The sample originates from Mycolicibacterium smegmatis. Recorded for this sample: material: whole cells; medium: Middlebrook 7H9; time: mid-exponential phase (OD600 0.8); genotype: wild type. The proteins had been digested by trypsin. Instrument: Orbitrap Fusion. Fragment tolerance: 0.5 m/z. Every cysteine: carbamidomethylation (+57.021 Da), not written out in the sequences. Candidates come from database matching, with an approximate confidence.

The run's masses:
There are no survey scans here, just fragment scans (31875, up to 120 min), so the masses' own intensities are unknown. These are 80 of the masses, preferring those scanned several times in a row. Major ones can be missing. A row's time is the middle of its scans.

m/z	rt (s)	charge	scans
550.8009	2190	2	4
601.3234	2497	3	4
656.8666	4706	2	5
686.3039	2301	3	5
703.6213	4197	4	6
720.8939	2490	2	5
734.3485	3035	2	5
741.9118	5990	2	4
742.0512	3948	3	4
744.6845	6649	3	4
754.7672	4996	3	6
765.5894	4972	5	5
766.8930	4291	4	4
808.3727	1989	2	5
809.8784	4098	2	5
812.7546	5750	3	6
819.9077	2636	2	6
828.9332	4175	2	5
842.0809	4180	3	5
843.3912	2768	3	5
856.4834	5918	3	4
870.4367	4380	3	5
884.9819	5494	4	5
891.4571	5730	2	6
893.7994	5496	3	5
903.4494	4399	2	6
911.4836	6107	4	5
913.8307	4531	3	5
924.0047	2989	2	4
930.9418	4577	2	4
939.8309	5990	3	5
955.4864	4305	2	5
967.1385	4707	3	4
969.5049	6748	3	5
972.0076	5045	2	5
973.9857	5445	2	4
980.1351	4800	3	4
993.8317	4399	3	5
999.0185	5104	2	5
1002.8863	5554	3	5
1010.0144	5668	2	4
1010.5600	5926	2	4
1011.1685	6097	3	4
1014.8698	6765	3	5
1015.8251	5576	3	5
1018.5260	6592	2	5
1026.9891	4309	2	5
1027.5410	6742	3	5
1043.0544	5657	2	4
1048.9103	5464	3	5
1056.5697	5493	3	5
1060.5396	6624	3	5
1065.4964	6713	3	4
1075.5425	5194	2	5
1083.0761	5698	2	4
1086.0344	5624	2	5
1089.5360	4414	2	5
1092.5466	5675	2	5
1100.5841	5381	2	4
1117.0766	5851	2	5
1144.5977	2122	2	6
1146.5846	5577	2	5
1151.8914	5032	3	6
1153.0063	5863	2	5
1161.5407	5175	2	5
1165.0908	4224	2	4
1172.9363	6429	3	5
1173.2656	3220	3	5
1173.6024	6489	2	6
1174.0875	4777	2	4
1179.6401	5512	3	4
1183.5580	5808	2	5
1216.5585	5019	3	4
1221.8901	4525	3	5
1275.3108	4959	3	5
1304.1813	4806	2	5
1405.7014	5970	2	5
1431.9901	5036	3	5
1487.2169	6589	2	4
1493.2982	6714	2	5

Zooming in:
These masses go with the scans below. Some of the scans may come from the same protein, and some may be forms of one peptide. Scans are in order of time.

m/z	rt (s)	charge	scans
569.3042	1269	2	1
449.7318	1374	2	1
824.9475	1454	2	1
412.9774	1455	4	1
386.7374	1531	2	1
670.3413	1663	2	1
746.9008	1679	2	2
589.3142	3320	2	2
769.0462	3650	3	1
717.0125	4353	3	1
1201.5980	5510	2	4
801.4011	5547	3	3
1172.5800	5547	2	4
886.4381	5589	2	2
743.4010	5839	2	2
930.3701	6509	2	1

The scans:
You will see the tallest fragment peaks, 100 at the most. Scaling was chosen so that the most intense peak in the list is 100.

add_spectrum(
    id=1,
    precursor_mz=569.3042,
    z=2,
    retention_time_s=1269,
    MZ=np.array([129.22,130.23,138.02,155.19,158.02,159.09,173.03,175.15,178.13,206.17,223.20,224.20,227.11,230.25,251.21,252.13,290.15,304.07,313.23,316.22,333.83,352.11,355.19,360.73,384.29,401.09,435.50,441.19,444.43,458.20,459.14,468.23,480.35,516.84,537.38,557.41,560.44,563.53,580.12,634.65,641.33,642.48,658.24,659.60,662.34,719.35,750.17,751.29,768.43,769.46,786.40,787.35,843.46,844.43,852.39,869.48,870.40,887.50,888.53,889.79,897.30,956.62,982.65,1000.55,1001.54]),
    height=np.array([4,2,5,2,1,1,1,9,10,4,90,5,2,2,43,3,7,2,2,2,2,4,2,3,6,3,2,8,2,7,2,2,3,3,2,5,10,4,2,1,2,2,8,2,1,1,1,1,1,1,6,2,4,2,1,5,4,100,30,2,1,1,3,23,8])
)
Annotation:
mz,ion
175.15,y1+
401.09,y3+
458.20,y4+
557.41,y5+
658.24,y6+
786.40,y7+
887.50,y8+
444.43,y8++
1000.55,y9+
251.21,b2+
352.11,b3+
480.35,b4+
384.29,y3-NH3+
441.19,y4-NH3+
869.48,y8-H2O+
982.65,y9-H2O+
223.20,a2+
560.44,p-H2O++
459.14,y4+ iso1
787.35,y7+ iso1
888.53,y8+ iso1
1001.54,y9+ iso1
Candidates:
1. HITQTVGPER (confidence 99%)
From: N-acetylglucosamine-6-phosphate deacetylase (nagA, A0QU89)

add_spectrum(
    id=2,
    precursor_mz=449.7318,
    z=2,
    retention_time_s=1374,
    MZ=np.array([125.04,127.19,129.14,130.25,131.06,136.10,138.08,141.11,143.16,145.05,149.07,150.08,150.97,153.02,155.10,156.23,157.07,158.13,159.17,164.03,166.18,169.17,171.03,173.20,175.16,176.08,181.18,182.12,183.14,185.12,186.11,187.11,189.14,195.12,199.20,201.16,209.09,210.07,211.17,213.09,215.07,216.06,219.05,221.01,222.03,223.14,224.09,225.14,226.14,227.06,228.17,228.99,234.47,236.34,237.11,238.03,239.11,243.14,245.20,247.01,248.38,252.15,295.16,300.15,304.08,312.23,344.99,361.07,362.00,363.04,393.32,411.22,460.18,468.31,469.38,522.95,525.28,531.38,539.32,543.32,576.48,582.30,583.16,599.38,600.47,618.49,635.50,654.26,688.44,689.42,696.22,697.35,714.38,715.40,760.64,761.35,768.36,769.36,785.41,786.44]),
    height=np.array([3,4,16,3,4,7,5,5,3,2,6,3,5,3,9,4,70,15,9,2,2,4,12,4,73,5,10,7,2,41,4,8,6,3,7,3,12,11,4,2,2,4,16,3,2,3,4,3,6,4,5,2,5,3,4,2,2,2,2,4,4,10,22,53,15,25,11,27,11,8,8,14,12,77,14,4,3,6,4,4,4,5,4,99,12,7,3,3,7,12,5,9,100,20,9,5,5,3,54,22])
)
Annotation:
mz,ion
175.16,y1+
312.23,y2+
411.22,y3+
468.31,y4+
599.38,y5+
714.38,y6+
785.41,y7+
185.12,b2+
300.15,b3+
295.16,y2-NH3+
582.30,y5-NH3+
697.35,y6-NH3+
768.36,y7-NH3+
157.07,a2+ or y1-H2O+
393.32,y3-H2O+ or y7++
469.38,y4+ iso1
600.47,y5+ iso1
715.40,y6+ iso1
769.36,y7-NH3+ iso1
786.44,y7+ iso1
Candidates:
1. LADMGVHR (confidence 99%)
From: Biotin synthase (bioB, A0QX70)

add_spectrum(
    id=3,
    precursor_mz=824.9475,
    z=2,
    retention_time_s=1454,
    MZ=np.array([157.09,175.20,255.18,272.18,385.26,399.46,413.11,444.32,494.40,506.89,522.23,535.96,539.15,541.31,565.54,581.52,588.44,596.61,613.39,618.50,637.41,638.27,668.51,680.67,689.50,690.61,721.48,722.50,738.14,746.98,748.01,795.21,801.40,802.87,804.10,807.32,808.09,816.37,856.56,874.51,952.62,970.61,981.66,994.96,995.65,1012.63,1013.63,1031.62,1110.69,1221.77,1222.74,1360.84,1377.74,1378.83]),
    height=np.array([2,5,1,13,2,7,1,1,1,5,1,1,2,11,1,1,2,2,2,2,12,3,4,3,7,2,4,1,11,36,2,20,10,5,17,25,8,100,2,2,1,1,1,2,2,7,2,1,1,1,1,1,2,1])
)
Annotation:
mz,ion
175.20,y1+
385.26,y3+
668.51,y6+
1012.63,y9+
506.89,y9++
1377.74,y12+
689.50,y12++
746.98,y13++
272.18,b2+
637.41,b5+
680.67,y12-H2O++
255.18,b2-NH3+
807.32,b7-H2O+
738.14,b13++ or y13-H2O++
816.37,p-H2O++
638.27,b5+ iso1
1013.63,y9+ iso1
1378.83,y12+ iso1
Candidates:
1. RDHLDSTRPVSPLR (confidence 99%)
From: Cytidylate kinase (cmk, A0QYQ0)

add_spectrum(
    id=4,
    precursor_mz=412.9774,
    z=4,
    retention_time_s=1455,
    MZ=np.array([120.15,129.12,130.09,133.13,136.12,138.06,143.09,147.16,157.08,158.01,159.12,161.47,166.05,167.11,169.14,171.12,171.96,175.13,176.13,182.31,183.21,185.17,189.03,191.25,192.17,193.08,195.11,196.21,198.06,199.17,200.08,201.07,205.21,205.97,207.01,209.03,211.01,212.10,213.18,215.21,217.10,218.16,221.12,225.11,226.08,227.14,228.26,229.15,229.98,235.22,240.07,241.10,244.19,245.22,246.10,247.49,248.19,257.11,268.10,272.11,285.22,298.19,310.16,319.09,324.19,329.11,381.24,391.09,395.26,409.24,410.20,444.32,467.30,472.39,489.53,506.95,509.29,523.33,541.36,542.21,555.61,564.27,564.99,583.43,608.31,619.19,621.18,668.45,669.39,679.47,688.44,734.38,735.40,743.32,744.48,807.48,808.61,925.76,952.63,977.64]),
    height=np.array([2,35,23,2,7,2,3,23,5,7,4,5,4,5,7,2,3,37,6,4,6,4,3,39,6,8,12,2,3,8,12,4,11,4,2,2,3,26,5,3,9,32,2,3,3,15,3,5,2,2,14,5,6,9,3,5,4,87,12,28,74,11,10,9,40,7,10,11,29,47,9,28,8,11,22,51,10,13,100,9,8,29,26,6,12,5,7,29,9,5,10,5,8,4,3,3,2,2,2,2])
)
Same neutral mass as scan 3, in a different charge state and at about the same time. Shared peaks include scan 3's b2+, y1+, y6+ and y9++.
Annotation:
mz,ion
175.13,y1+
193.08,y3++
472.39,y4+
668.45,y6+
506.95,y9++
564.27,y10++
272.11,b2+
409.24,b3+
205.21,b3++
319.09,b5++
129.12,a1+
244.19,a2+
381.24,a3+
410.20,b3+ iso1
669.39,y6+ iso1
Candidates:
1. RDHLDSTRPVSPLR (confidence 99%)
From: Cytidylate kinase (cmk, A0QYQ0)

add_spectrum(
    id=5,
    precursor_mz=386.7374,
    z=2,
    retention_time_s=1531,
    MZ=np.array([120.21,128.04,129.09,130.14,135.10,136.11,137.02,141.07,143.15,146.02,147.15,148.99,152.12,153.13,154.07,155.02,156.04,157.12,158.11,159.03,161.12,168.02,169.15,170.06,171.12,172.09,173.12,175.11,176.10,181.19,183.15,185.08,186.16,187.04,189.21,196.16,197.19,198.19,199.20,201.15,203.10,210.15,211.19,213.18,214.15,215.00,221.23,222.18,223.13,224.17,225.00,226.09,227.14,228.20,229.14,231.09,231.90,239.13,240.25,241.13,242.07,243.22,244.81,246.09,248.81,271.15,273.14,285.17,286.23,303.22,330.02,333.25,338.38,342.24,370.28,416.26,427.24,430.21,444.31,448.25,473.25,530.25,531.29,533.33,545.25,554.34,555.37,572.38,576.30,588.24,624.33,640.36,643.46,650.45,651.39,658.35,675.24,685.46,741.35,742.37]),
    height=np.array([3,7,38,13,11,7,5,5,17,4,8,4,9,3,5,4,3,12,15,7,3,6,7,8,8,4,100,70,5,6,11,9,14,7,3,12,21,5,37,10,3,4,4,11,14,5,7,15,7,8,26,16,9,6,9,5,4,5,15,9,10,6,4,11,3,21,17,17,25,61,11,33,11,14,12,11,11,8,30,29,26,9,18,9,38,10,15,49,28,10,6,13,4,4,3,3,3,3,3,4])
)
Annotation:
mz,ion
175.11,y1+
303.22,y2+
416.26,y3+
473.25,y4+
572.38,y5+
201.15,b2+
157.12,y1-H2O+
158.11,y1-NH3+
285.17,y2-H2O+
183.15,b2-H2O+
173.12,a2+
Candidates:
1. LSVGLQR (confidence 90%)

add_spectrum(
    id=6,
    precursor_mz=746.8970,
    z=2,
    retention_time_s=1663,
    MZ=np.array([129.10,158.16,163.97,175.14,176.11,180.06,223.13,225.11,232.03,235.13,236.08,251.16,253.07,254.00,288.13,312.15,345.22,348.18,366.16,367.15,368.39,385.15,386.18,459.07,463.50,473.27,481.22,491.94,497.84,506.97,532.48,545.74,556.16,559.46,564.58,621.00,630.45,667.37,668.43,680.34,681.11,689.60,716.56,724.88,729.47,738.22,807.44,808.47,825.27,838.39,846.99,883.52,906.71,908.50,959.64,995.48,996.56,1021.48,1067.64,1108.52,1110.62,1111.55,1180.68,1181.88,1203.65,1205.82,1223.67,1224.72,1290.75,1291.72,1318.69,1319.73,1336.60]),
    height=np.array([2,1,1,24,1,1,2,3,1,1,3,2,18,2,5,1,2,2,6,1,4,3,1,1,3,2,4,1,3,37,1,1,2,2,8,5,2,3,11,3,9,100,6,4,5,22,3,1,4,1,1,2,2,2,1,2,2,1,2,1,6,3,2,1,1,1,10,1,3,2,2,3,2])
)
Against scan 3, the neutral mass is about 156.10 Da lighter. The peaks in common include scan 3's y1+, y3+, y6+, y9++ and y12++. Shifted by that mass: that scan's b5+ to 481.22 (b4+ here).
Annotation:
mz,ion
175.14,y1+
288.13,y2+
385.15,y3+
668.43,y6+
463.50,y8++
506.97,y9++
564.58,y10++
621.00,y11++
689.60,y12++
253.07,b2+
366.16,b3+
481.22,b4+
825.27,b7+
1318.69,b12+
497.84,y9-H2O++
1110.62,y10-NH3+
1223.67,y11-NH3+
680.34,y12-H2O++
236.08,b2-NH3+
225.11,a2+
1290.75,a12+
738.22,p-H2O++
1111.55,y10-NH3+ iso1
1224.72,y11-NH3+ iso1
Candidates:
1. DHLDSTRPVSPLR (confidence 99%)
From: Cytidylate kinase (cmk, A0QYQ0)

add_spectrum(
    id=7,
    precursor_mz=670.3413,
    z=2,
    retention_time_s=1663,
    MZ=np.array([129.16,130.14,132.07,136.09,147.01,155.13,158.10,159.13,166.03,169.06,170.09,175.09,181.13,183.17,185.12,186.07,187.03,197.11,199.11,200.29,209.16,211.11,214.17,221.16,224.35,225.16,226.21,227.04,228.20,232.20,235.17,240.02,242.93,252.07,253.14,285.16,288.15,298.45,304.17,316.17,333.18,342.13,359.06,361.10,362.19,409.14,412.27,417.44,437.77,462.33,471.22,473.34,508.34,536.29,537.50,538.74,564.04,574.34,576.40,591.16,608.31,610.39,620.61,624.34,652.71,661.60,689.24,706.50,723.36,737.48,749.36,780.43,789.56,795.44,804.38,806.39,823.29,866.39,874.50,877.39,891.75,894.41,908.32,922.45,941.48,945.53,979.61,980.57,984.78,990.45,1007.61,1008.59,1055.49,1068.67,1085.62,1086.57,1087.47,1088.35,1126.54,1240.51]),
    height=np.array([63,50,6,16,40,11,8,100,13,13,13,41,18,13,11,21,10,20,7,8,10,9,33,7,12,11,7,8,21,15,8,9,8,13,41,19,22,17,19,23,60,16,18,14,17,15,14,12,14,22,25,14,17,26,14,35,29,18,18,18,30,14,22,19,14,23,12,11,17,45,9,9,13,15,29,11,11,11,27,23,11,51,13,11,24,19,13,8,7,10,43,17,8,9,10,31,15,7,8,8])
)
Annotation:
mz,ion
147.01,y1+
333.18,y2+
574.34,y5+
804.38,y7+
941.48,y8+
471.22,y8++
1055.49,y9+
1126.54,y10+
564.04,y10++
1240.51,y11+
214.17,b2+
285.16,b3+
536.29,b5+
823.29,b8+
894.41,b9+
1007.61,b10+
129.16,y1-H2O+
316.17,y2-NH3+
197.11,b2-NH3+
749.36,b7-NH3+
806.39,b8-NH3+
877.39,b9-NH3+
990.45,b10-NH3+
186.07,a2+
508.34,a5+
661.60,p-H2O++
159.13,immonium W
1008.59,b10+ iso1
Candidates:
1. VNANHTEGAIWK (confidence 99%)
From: Nonspecific lipid-transfer protein (MSMEI_6384, I7FNE3)

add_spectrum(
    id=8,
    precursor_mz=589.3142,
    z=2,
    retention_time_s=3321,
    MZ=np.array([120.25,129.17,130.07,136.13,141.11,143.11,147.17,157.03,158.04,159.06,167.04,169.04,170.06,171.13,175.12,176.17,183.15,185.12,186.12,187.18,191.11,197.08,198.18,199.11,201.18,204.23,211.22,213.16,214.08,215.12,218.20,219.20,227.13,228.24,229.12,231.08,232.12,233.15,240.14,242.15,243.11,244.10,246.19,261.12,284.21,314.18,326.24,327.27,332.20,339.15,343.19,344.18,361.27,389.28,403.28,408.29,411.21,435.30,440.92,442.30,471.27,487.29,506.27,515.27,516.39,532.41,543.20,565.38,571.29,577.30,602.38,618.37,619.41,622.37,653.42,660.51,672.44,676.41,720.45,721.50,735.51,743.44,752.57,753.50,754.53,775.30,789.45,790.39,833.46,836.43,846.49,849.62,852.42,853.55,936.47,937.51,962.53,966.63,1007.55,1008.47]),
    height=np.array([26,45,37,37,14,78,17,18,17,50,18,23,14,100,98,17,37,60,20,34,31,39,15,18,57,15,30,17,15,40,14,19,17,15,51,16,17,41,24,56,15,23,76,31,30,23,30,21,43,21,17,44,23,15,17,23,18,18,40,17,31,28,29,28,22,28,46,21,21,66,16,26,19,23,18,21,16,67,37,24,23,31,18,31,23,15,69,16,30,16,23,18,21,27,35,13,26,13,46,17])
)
Annotation:
mz,ion
175.12,y1+
246.19,y2+
577.30,y5+
676.41,y6+
789.45,y7+
936.47,y8+
1007.55,y9+
171.13,b2+
242.15,b3+
389.28,b4+
343.19,y3-H2O+
143.11,a2+
361.27,y3+ or a4+
120.25,immonium F
790.39,y7+ iso1
937.51,y8+ iso1
1008.47,y9+ iso1
Candidates:
1. AVAFLVSEDAR (confidence 99%)
From: Short-chain dehydrogenase/reductase SDR (MSMEI_3033, I7G1A4)

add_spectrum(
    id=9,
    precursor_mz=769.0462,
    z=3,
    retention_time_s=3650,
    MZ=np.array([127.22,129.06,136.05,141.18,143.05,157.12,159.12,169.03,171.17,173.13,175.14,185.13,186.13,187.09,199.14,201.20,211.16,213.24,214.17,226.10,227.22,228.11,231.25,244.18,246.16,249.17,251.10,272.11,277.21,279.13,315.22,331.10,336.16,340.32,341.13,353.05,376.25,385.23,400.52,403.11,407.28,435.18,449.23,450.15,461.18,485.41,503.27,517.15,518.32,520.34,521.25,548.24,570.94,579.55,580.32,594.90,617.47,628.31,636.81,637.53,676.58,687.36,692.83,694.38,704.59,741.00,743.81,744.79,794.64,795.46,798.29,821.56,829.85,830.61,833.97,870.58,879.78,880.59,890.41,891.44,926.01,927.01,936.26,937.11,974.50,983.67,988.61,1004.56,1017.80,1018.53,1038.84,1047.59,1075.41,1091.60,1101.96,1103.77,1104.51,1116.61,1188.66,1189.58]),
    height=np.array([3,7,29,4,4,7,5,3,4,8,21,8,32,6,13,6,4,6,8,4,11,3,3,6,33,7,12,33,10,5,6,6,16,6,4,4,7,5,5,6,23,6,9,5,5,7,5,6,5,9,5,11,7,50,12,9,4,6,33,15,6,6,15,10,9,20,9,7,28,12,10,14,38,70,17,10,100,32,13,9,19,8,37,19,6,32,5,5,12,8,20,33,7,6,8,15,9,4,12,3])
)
Annotation:
mz,ion
175.14,y1+
331.10,y2+
704.59,y5+
579.55,y9++
636.81,y10++
694.38,y11++
743.81,y12++
794.64,y13++
829.85,y14++
879.78,y15++
936.26,y16++
1017.80,y17++
1103.77,y19++
272.11,b3+
435.18,b4+
548.24,b5+
687.36,y5-NH3+
870.58,y15-H2O++
129.06,a2+
244.18,a3+
520.34,a5+
890.41,a9+
136.05,immonium Y
Candidates:
1. VGDYLVATVDDSTHQMEIRR (confidence 99%)
From: ErfK/YbiS/YcfS/YnhG family protein (MSMEI_0226, I7FVU1)

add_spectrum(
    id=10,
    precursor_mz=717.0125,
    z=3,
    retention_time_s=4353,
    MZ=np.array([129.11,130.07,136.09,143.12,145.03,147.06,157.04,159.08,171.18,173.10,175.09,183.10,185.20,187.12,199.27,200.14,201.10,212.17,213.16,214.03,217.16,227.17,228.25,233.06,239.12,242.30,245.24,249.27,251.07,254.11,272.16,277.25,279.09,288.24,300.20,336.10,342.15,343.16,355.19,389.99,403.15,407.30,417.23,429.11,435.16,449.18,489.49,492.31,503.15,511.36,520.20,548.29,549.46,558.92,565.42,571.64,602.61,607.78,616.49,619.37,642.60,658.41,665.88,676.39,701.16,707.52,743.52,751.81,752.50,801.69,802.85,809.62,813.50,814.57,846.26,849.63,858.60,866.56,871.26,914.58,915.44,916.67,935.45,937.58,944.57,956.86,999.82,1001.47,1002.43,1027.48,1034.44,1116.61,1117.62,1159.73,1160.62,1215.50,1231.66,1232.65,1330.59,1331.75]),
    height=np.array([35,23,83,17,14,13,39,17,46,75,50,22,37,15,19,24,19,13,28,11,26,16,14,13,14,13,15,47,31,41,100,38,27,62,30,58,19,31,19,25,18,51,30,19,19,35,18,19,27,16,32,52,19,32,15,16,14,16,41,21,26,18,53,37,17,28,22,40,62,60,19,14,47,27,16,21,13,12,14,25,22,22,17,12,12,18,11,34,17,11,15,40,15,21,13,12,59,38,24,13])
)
Against scan 9, this peptide measures about 156.10 Da lighter. Recurring here: scan 9's b3+, b4+ and y1+. Shifted by that mass, divided by the ion's charge: that scan's y10++ to 558.92 (y9++ here), y11++ to 616.49 (y10++ here), y12++ to 665.88 (y11++ here), y14++ to 751.81 (y13++ here).
Annotation:
mz,ion
175.09,y1+
288.24,y2+
417.23,y3+
676.39,y5+
813.50,y6+
914.58,y7+
1001.47,y8+
1116.61,y9+
558.92,y9++
1231.66,y10+
616.49,y10++
1330.59,y11+
665.88,y11++
751.81,y13++
157.04,b2+
272.16,b3+
435.16,b4+
658.41,y5-H2O+
254.11,b3-H2O+
129.11,a2+
619.37,a6+
548.29,y4+ or b5+
801.69,y14++ or b15++
136.09,immonium Y
814.57,y6+ iso1
1002.43,y8+ iso1
1117.62,y9+ iso1
1232.65,y10+ iso1
1331.75,y11+ iso1
Candidates:
1. VGDYLVATVDDSTHQMEIR (confidence 99%)
From: ErfK/YbiS/YcfS/YnhG family protein (MSMEI_0226, I7FVU1)

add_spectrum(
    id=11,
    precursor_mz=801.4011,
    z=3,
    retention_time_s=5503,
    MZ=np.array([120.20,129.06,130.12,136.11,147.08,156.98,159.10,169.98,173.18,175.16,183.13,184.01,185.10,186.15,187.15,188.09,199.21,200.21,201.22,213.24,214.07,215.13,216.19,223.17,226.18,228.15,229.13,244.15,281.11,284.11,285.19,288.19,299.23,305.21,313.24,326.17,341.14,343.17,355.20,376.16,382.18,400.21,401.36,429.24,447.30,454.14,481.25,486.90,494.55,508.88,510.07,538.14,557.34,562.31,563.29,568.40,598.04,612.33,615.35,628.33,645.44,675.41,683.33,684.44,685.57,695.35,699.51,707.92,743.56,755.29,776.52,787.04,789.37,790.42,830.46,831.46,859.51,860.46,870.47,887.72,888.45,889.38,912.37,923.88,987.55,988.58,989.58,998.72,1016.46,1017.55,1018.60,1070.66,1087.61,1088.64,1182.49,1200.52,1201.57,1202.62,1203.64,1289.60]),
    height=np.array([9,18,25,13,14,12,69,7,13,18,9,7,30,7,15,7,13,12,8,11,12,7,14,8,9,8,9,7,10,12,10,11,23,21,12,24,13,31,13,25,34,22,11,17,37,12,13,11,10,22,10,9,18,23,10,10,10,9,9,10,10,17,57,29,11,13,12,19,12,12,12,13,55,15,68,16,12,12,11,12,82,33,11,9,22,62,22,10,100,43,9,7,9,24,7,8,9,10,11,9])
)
Annotation:
mz,ion
147.08,y1+
305.21,y3+
376.16,y4+
447.30,y5+
562.31,y6+
675.41,y7+
789.37,y8+
888.45,y9+
987.55,y10+
494.55,y10++
1088.64,y11+
1202.62,y12+
1289.60,y13+
645.44,y13++
787.04,y15++
343.17,b2+
568.40,b4+
683.33,b5+
830.46,b6+
1016.46,b7+
508.88,b7++
557.34,b8++
1200.52,b9+
129.06,y1-H2O+
130.12,y1-NH3+
288.19,y3-NH3+
429.24,y5-H2O+
870.47,y9-H2O+
1070.66,y11-H2O+
326.17,b2-NH3+
1182.49,b9-H2O+
699.51,b11-H2O++
120.20,immonium F
159.10,immonium W
563.29,y6+ iso1
684.44,b5+ iso1
790.42,y8+ iso1
831.46,b6+ iso1
889.38,y9+ iso1
1017.55,b7+ iso1
Candidates:
1. WRPQDFWPSNTVVNIDAAGTK (confidence 99%)
From: ErfK/YbiS/YcfS/YnhG family protein (MSMEI_0226, I7FVU1)

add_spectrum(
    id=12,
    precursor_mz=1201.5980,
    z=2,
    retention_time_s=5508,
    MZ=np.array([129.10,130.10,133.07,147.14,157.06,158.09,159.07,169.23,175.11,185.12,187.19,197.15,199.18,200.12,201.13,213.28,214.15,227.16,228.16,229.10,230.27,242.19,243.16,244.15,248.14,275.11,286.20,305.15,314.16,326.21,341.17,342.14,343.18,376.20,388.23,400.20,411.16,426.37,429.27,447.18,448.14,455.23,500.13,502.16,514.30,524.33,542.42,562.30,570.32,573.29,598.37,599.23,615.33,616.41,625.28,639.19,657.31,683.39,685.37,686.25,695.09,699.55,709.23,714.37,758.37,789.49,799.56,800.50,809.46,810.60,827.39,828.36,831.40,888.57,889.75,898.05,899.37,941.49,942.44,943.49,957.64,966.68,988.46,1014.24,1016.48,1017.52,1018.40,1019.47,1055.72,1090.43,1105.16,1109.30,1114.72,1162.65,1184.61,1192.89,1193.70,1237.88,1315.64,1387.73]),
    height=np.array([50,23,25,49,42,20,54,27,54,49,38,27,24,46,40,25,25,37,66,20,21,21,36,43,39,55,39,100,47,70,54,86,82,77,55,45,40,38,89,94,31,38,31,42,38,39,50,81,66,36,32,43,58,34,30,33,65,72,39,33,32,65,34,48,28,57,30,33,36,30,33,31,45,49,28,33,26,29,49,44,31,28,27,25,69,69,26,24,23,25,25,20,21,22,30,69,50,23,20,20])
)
The same neutral mass as scan 11, at another charge and at about the same time. Recurring here: that scan's b7+, y1+, y3+, y4+, y5+, y6+, y8+ and y9+.
Annotation:
mz,ion
147.14,y1+
248.14,y2+
305.15,y3+
376.20,y4+
447.18,y5+
562.30,y6+
789.49,y8+
888.57,y9+
683.39,b5+
1016.48,b7+
1014.24,b17++
129.10,y1-H2O+
326.21,b2-NH3+
988.46,a7+
1192.89,p-H2O++
448.14,y5+ iso1
889.75,y9+ iso1
Candidates:
1. WRPQDFWPSNTVVNIDAAGTK (confidence 99%)
From: ErfK/YbiS/YcfS/YnhG family protein (MSMEI_0226, I7FVU1)

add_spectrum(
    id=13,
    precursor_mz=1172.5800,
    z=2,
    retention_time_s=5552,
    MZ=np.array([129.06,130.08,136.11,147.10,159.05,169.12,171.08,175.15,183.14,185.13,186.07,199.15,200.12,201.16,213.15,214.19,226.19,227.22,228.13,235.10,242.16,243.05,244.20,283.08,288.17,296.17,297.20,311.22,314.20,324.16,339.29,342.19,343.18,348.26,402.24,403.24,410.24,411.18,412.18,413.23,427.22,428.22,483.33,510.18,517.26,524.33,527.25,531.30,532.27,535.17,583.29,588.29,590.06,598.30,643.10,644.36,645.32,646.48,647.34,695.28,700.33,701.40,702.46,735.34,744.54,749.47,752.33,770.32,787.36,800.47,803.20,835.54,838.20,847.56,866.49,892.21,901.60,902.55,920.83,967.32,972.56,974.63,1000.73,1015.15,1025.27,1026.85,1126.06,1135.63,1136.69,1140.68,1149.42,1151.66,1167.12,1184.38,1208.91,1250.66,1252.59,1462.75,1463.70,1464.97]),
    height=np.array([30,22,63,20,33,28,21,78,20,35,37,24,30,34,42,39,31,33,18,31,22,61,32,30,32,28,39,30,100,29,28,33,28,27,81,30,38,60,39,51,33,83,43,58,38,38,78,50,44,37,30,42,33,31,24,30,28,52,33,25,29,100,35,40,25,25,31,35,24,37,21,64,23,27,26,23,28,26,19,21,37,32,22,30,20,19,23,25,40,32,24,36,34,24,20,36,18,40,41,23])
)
Annotation:
mz,ion
175.15,y1+
402.24,y3+
517.26,y4+
588.29,y5+
701.40,y6+
800.47,y7+
901.60,y8+
972.56,y9+
1135.63,y10+
1250.66,y11+
1462.75,y13+
186.07,b2+
314.20,b3+
428.22,b4+
527.25,b5+
598.30,b6+
169.12,b2-NH3+
296.17,b3-H2O+
410.24,b4-H2O+
411.18,b4-NH3+
695.28,b7-NH3+
752.33,b8-NH3+
136.11,immonium Y
403.24,y3+ iso1
702.46,y6+ iso1
1463.70,y13+ iso1
Candidates:
1. NAQNVANGLPDDYATVLADVQR (confidence 99%)
From: Cytidylate kinase (cmk, A0QYQ0)

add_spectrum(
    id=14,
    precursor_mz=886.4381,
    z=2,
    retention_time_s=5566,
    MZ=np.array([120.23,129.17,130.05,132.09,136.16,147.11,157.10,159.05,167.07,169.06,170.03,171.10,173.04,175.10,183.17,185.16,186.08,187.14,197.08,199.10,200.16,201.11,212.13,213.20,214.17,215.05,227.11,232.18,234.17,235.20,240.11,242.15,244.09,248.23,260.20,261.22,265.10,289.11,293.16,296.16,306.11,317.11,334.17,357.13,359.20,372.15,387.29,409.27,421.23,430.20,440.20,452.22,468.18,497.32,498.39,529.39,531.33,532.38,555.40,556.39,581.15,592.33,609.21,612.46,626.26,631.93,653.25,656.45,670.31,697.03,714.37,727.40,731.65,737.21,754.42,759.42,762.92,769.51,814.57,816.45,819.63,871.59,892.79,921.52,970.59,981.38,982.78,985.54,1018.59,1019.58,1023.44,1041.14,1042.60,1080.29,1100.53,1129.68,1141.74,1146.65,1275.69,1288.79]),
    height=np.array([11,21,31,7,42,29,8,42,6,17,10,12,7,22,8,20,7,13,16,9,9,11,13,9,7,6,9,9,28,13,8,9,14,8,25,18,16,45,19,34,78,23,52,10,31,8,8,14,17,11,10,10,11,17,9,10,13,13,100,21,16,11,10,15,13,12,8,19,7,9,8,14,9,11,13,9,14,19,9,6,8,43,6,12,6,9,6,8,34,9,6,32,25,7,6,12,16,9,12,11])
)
Annotation:
mz,ion
147.11,y1+
260.20,y2+
359.20,y3+
555.40,y5+
670.31,y6+
727.40,y7+
814.57,y8+
871.59,y9+
1018.59,y10+
1146.65,y11+
1275.69,y12+
334.17,b2+
497.32,b3+
626.26,b4+
754.42,b5+
129.17,y1-H2O+
130.05,y1-NH3+
737.21,b5-NH3+
306.11,a2+
120.23,immonium F
136.16,immonium Y
556.39,y5+ iso1
1019.58,y10+ iso1
Candidates:
1. WFYEQFGSGDPVVIK (confidence 99%)
From: ErfK/YbiS/YcfS/YnhG family protein (MSMEI_0226, I7FVU1)

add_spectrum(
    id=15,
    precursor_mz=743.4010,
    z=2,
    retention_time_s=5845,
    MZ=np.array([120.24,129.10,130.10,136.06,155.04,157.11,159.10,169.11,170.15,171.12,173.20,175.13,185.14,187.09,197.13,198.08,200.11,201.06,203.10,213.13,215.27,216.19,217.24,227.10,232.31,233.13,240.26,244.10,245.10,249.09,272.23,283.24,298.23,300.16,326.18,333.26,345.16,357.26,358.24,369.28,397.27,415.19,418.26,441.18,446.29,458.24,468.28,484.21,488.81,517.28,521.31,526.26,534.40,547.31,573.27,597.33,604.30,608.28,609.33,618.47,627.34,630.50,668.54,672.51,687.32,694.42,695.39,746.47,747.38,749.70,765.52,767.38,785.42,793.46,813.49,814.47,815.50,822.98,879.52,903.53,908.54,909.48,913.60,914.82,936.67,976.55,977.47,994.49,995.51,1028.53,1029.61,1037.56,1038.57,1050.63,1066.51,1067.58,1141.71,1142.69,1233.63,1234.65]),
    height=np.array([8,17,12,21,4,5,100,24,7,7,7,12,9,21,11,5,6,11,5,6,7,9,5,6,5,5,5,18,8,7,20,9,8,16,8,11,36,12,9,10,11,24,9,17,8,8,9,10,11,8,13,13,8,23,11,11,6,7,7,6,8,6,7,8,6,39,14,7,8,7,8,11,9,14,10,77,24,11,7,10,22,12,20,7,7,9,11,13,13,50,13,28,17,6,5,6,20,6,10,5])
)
Annotation:
mz,ion
418.26,y4+
517.28,y5+
630.50,y6+
814.47,y8+
913.60,y9+
1028.53,y10+
1141.71,y11+
345.16,b3+
458.24,b4+
573.27,b5+
129.10,y1-H2O+
200.11,y2-H2O+
1050.63,b10-H2O+
815.50,y8+ iso1
1029.61,y10+ iso1
1142.69,y11+ iso1
Candidates:
1. SAWLDVPSLVEAAK (confidence 99%)
From: Biotin synthase (bioB, A0QX70)

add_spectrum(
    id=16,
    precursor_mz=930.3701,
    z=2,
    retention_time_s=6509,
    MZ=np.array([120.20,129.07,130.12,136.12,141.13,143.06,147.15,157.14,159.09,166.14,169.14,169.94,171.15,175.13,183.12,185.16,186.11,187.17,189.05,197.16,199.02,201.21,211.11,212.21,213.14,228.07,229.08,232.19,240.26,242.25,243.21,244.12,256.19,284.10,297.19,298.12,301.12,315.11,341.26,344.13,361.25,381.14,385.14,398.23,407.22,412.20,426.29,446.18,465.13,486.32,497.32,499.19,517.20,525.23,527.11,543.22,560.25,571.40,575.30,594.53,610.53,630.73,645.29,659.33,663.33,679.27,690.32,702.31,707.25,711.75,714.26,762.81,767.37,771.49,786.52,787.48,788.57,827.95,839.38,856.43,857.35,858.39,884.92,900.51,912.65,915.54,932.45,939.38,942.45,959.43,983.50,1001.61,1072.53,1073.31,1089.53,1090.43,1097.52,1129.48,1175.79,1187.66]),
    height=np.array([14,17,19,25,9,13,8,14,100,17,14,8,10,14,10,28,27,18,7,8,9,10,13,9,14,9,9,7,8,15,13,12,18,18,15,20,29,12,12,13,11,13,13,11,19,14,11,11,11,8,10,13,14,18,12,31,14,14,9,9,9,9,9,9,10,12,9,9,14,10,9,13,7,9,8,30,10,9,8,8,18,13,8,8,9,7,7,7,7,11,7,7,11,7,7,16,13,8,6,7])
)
Annotation:
mz,ion
166.14,y1+
297.19,y2+
301.12,b3+
707.25,b6+
407.22,y3-H2O+
446.18,b4-H2O+
690.32,b6-NH3+
787.48,b7-NH3+
959.43,b9-NH3+
679.27,a6+
120.20,immonium F
136.12,immonium Y
159.09,immonium W
788.57,b7-NH3+ iso1
Candidates:
1. GGWYDQPDGASDWQMF (confidence 90%)
From: ErfK/YbiS/YcfS/YnhG family protein (MSMEI_0226, I7FVU1)

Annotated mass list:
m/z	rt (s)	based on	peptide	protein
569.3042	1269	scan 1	HITQTVGPER	nagA
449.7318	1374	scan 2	LADMGVHR	bioB
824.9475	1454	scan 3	RDHLDSTRPVSPLR	cmk
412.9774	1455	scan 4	RDHLDSTRPVSPLR	cmk
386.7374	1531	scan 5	LSVGLQR	-
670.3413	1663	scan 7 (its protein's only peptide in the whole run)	VNANHTEGAIWK	Nonspecific lipid-transfer protein (I7FNE3) (rests on one peptide)
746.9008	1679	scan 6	DHLDSTRPVSPLR	cmk
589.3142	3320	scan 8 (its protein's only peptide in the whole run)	AVAFLVSEDAR	Short-chain dehydrogenase/reductase SDR (I7G1A4) (rests on one peptide)
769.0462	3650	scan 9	VGDYLVATVDDSTHQMEIRR	ErfK/YbiS/YcfS/YnhG family protein (I7FVU1)
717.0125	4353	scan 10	VGDYLVATVDDSTHQMEIR	ErfK/YbiS/YcfS/YnhG family protein (I7FVU1)
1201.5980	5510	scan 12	WRPQDFWPSNTVVNIDAAGTK	ErfK/YbiS/YcfS/YnhG family protein (I7FVU1)
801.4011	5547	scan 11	WRPQDFWPSNTVVNIDAAGTK	ErfK/YbiS/YcfS/YnhG family protein (I7FVU1)
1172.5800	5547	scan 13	NAQNVANGLPDDYATVLADVQR	cmk
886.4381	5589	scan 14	WFYEQFGSGDPVVIK	ErfK/YbiS/YcfS/YnhG family protein (I7FVU1)
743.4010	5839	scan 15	SAWLDVPSLVEAAK	bioB
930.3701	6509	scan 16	GGWYDQPDGASDWQMF	ErfK/YbiS/YcfS/YnhG family protein (I7FVU1)

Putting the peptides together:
- Scans 2 and 15: 2 peptides of Biotin synthase (bioB, A0QX70). These scans cover residues 108-121 and 178-185 of its 353 residues.
- Scans 3, 4, 6 and 13: 3 peptides of Cytidylate kinase (cmk, A0QYQ0). These scans cover residues 159-194 of its 228 residues.
- Scans 9, 10, 11, 12, 14 and 16: 5 peptides of ErfK/YbiS/YcfS/YnhG family protein (MSMEI_0226, I7FVU1). These scans cover residues 177-197, 202-221, 319-333 and 337-352 of its 352 residues.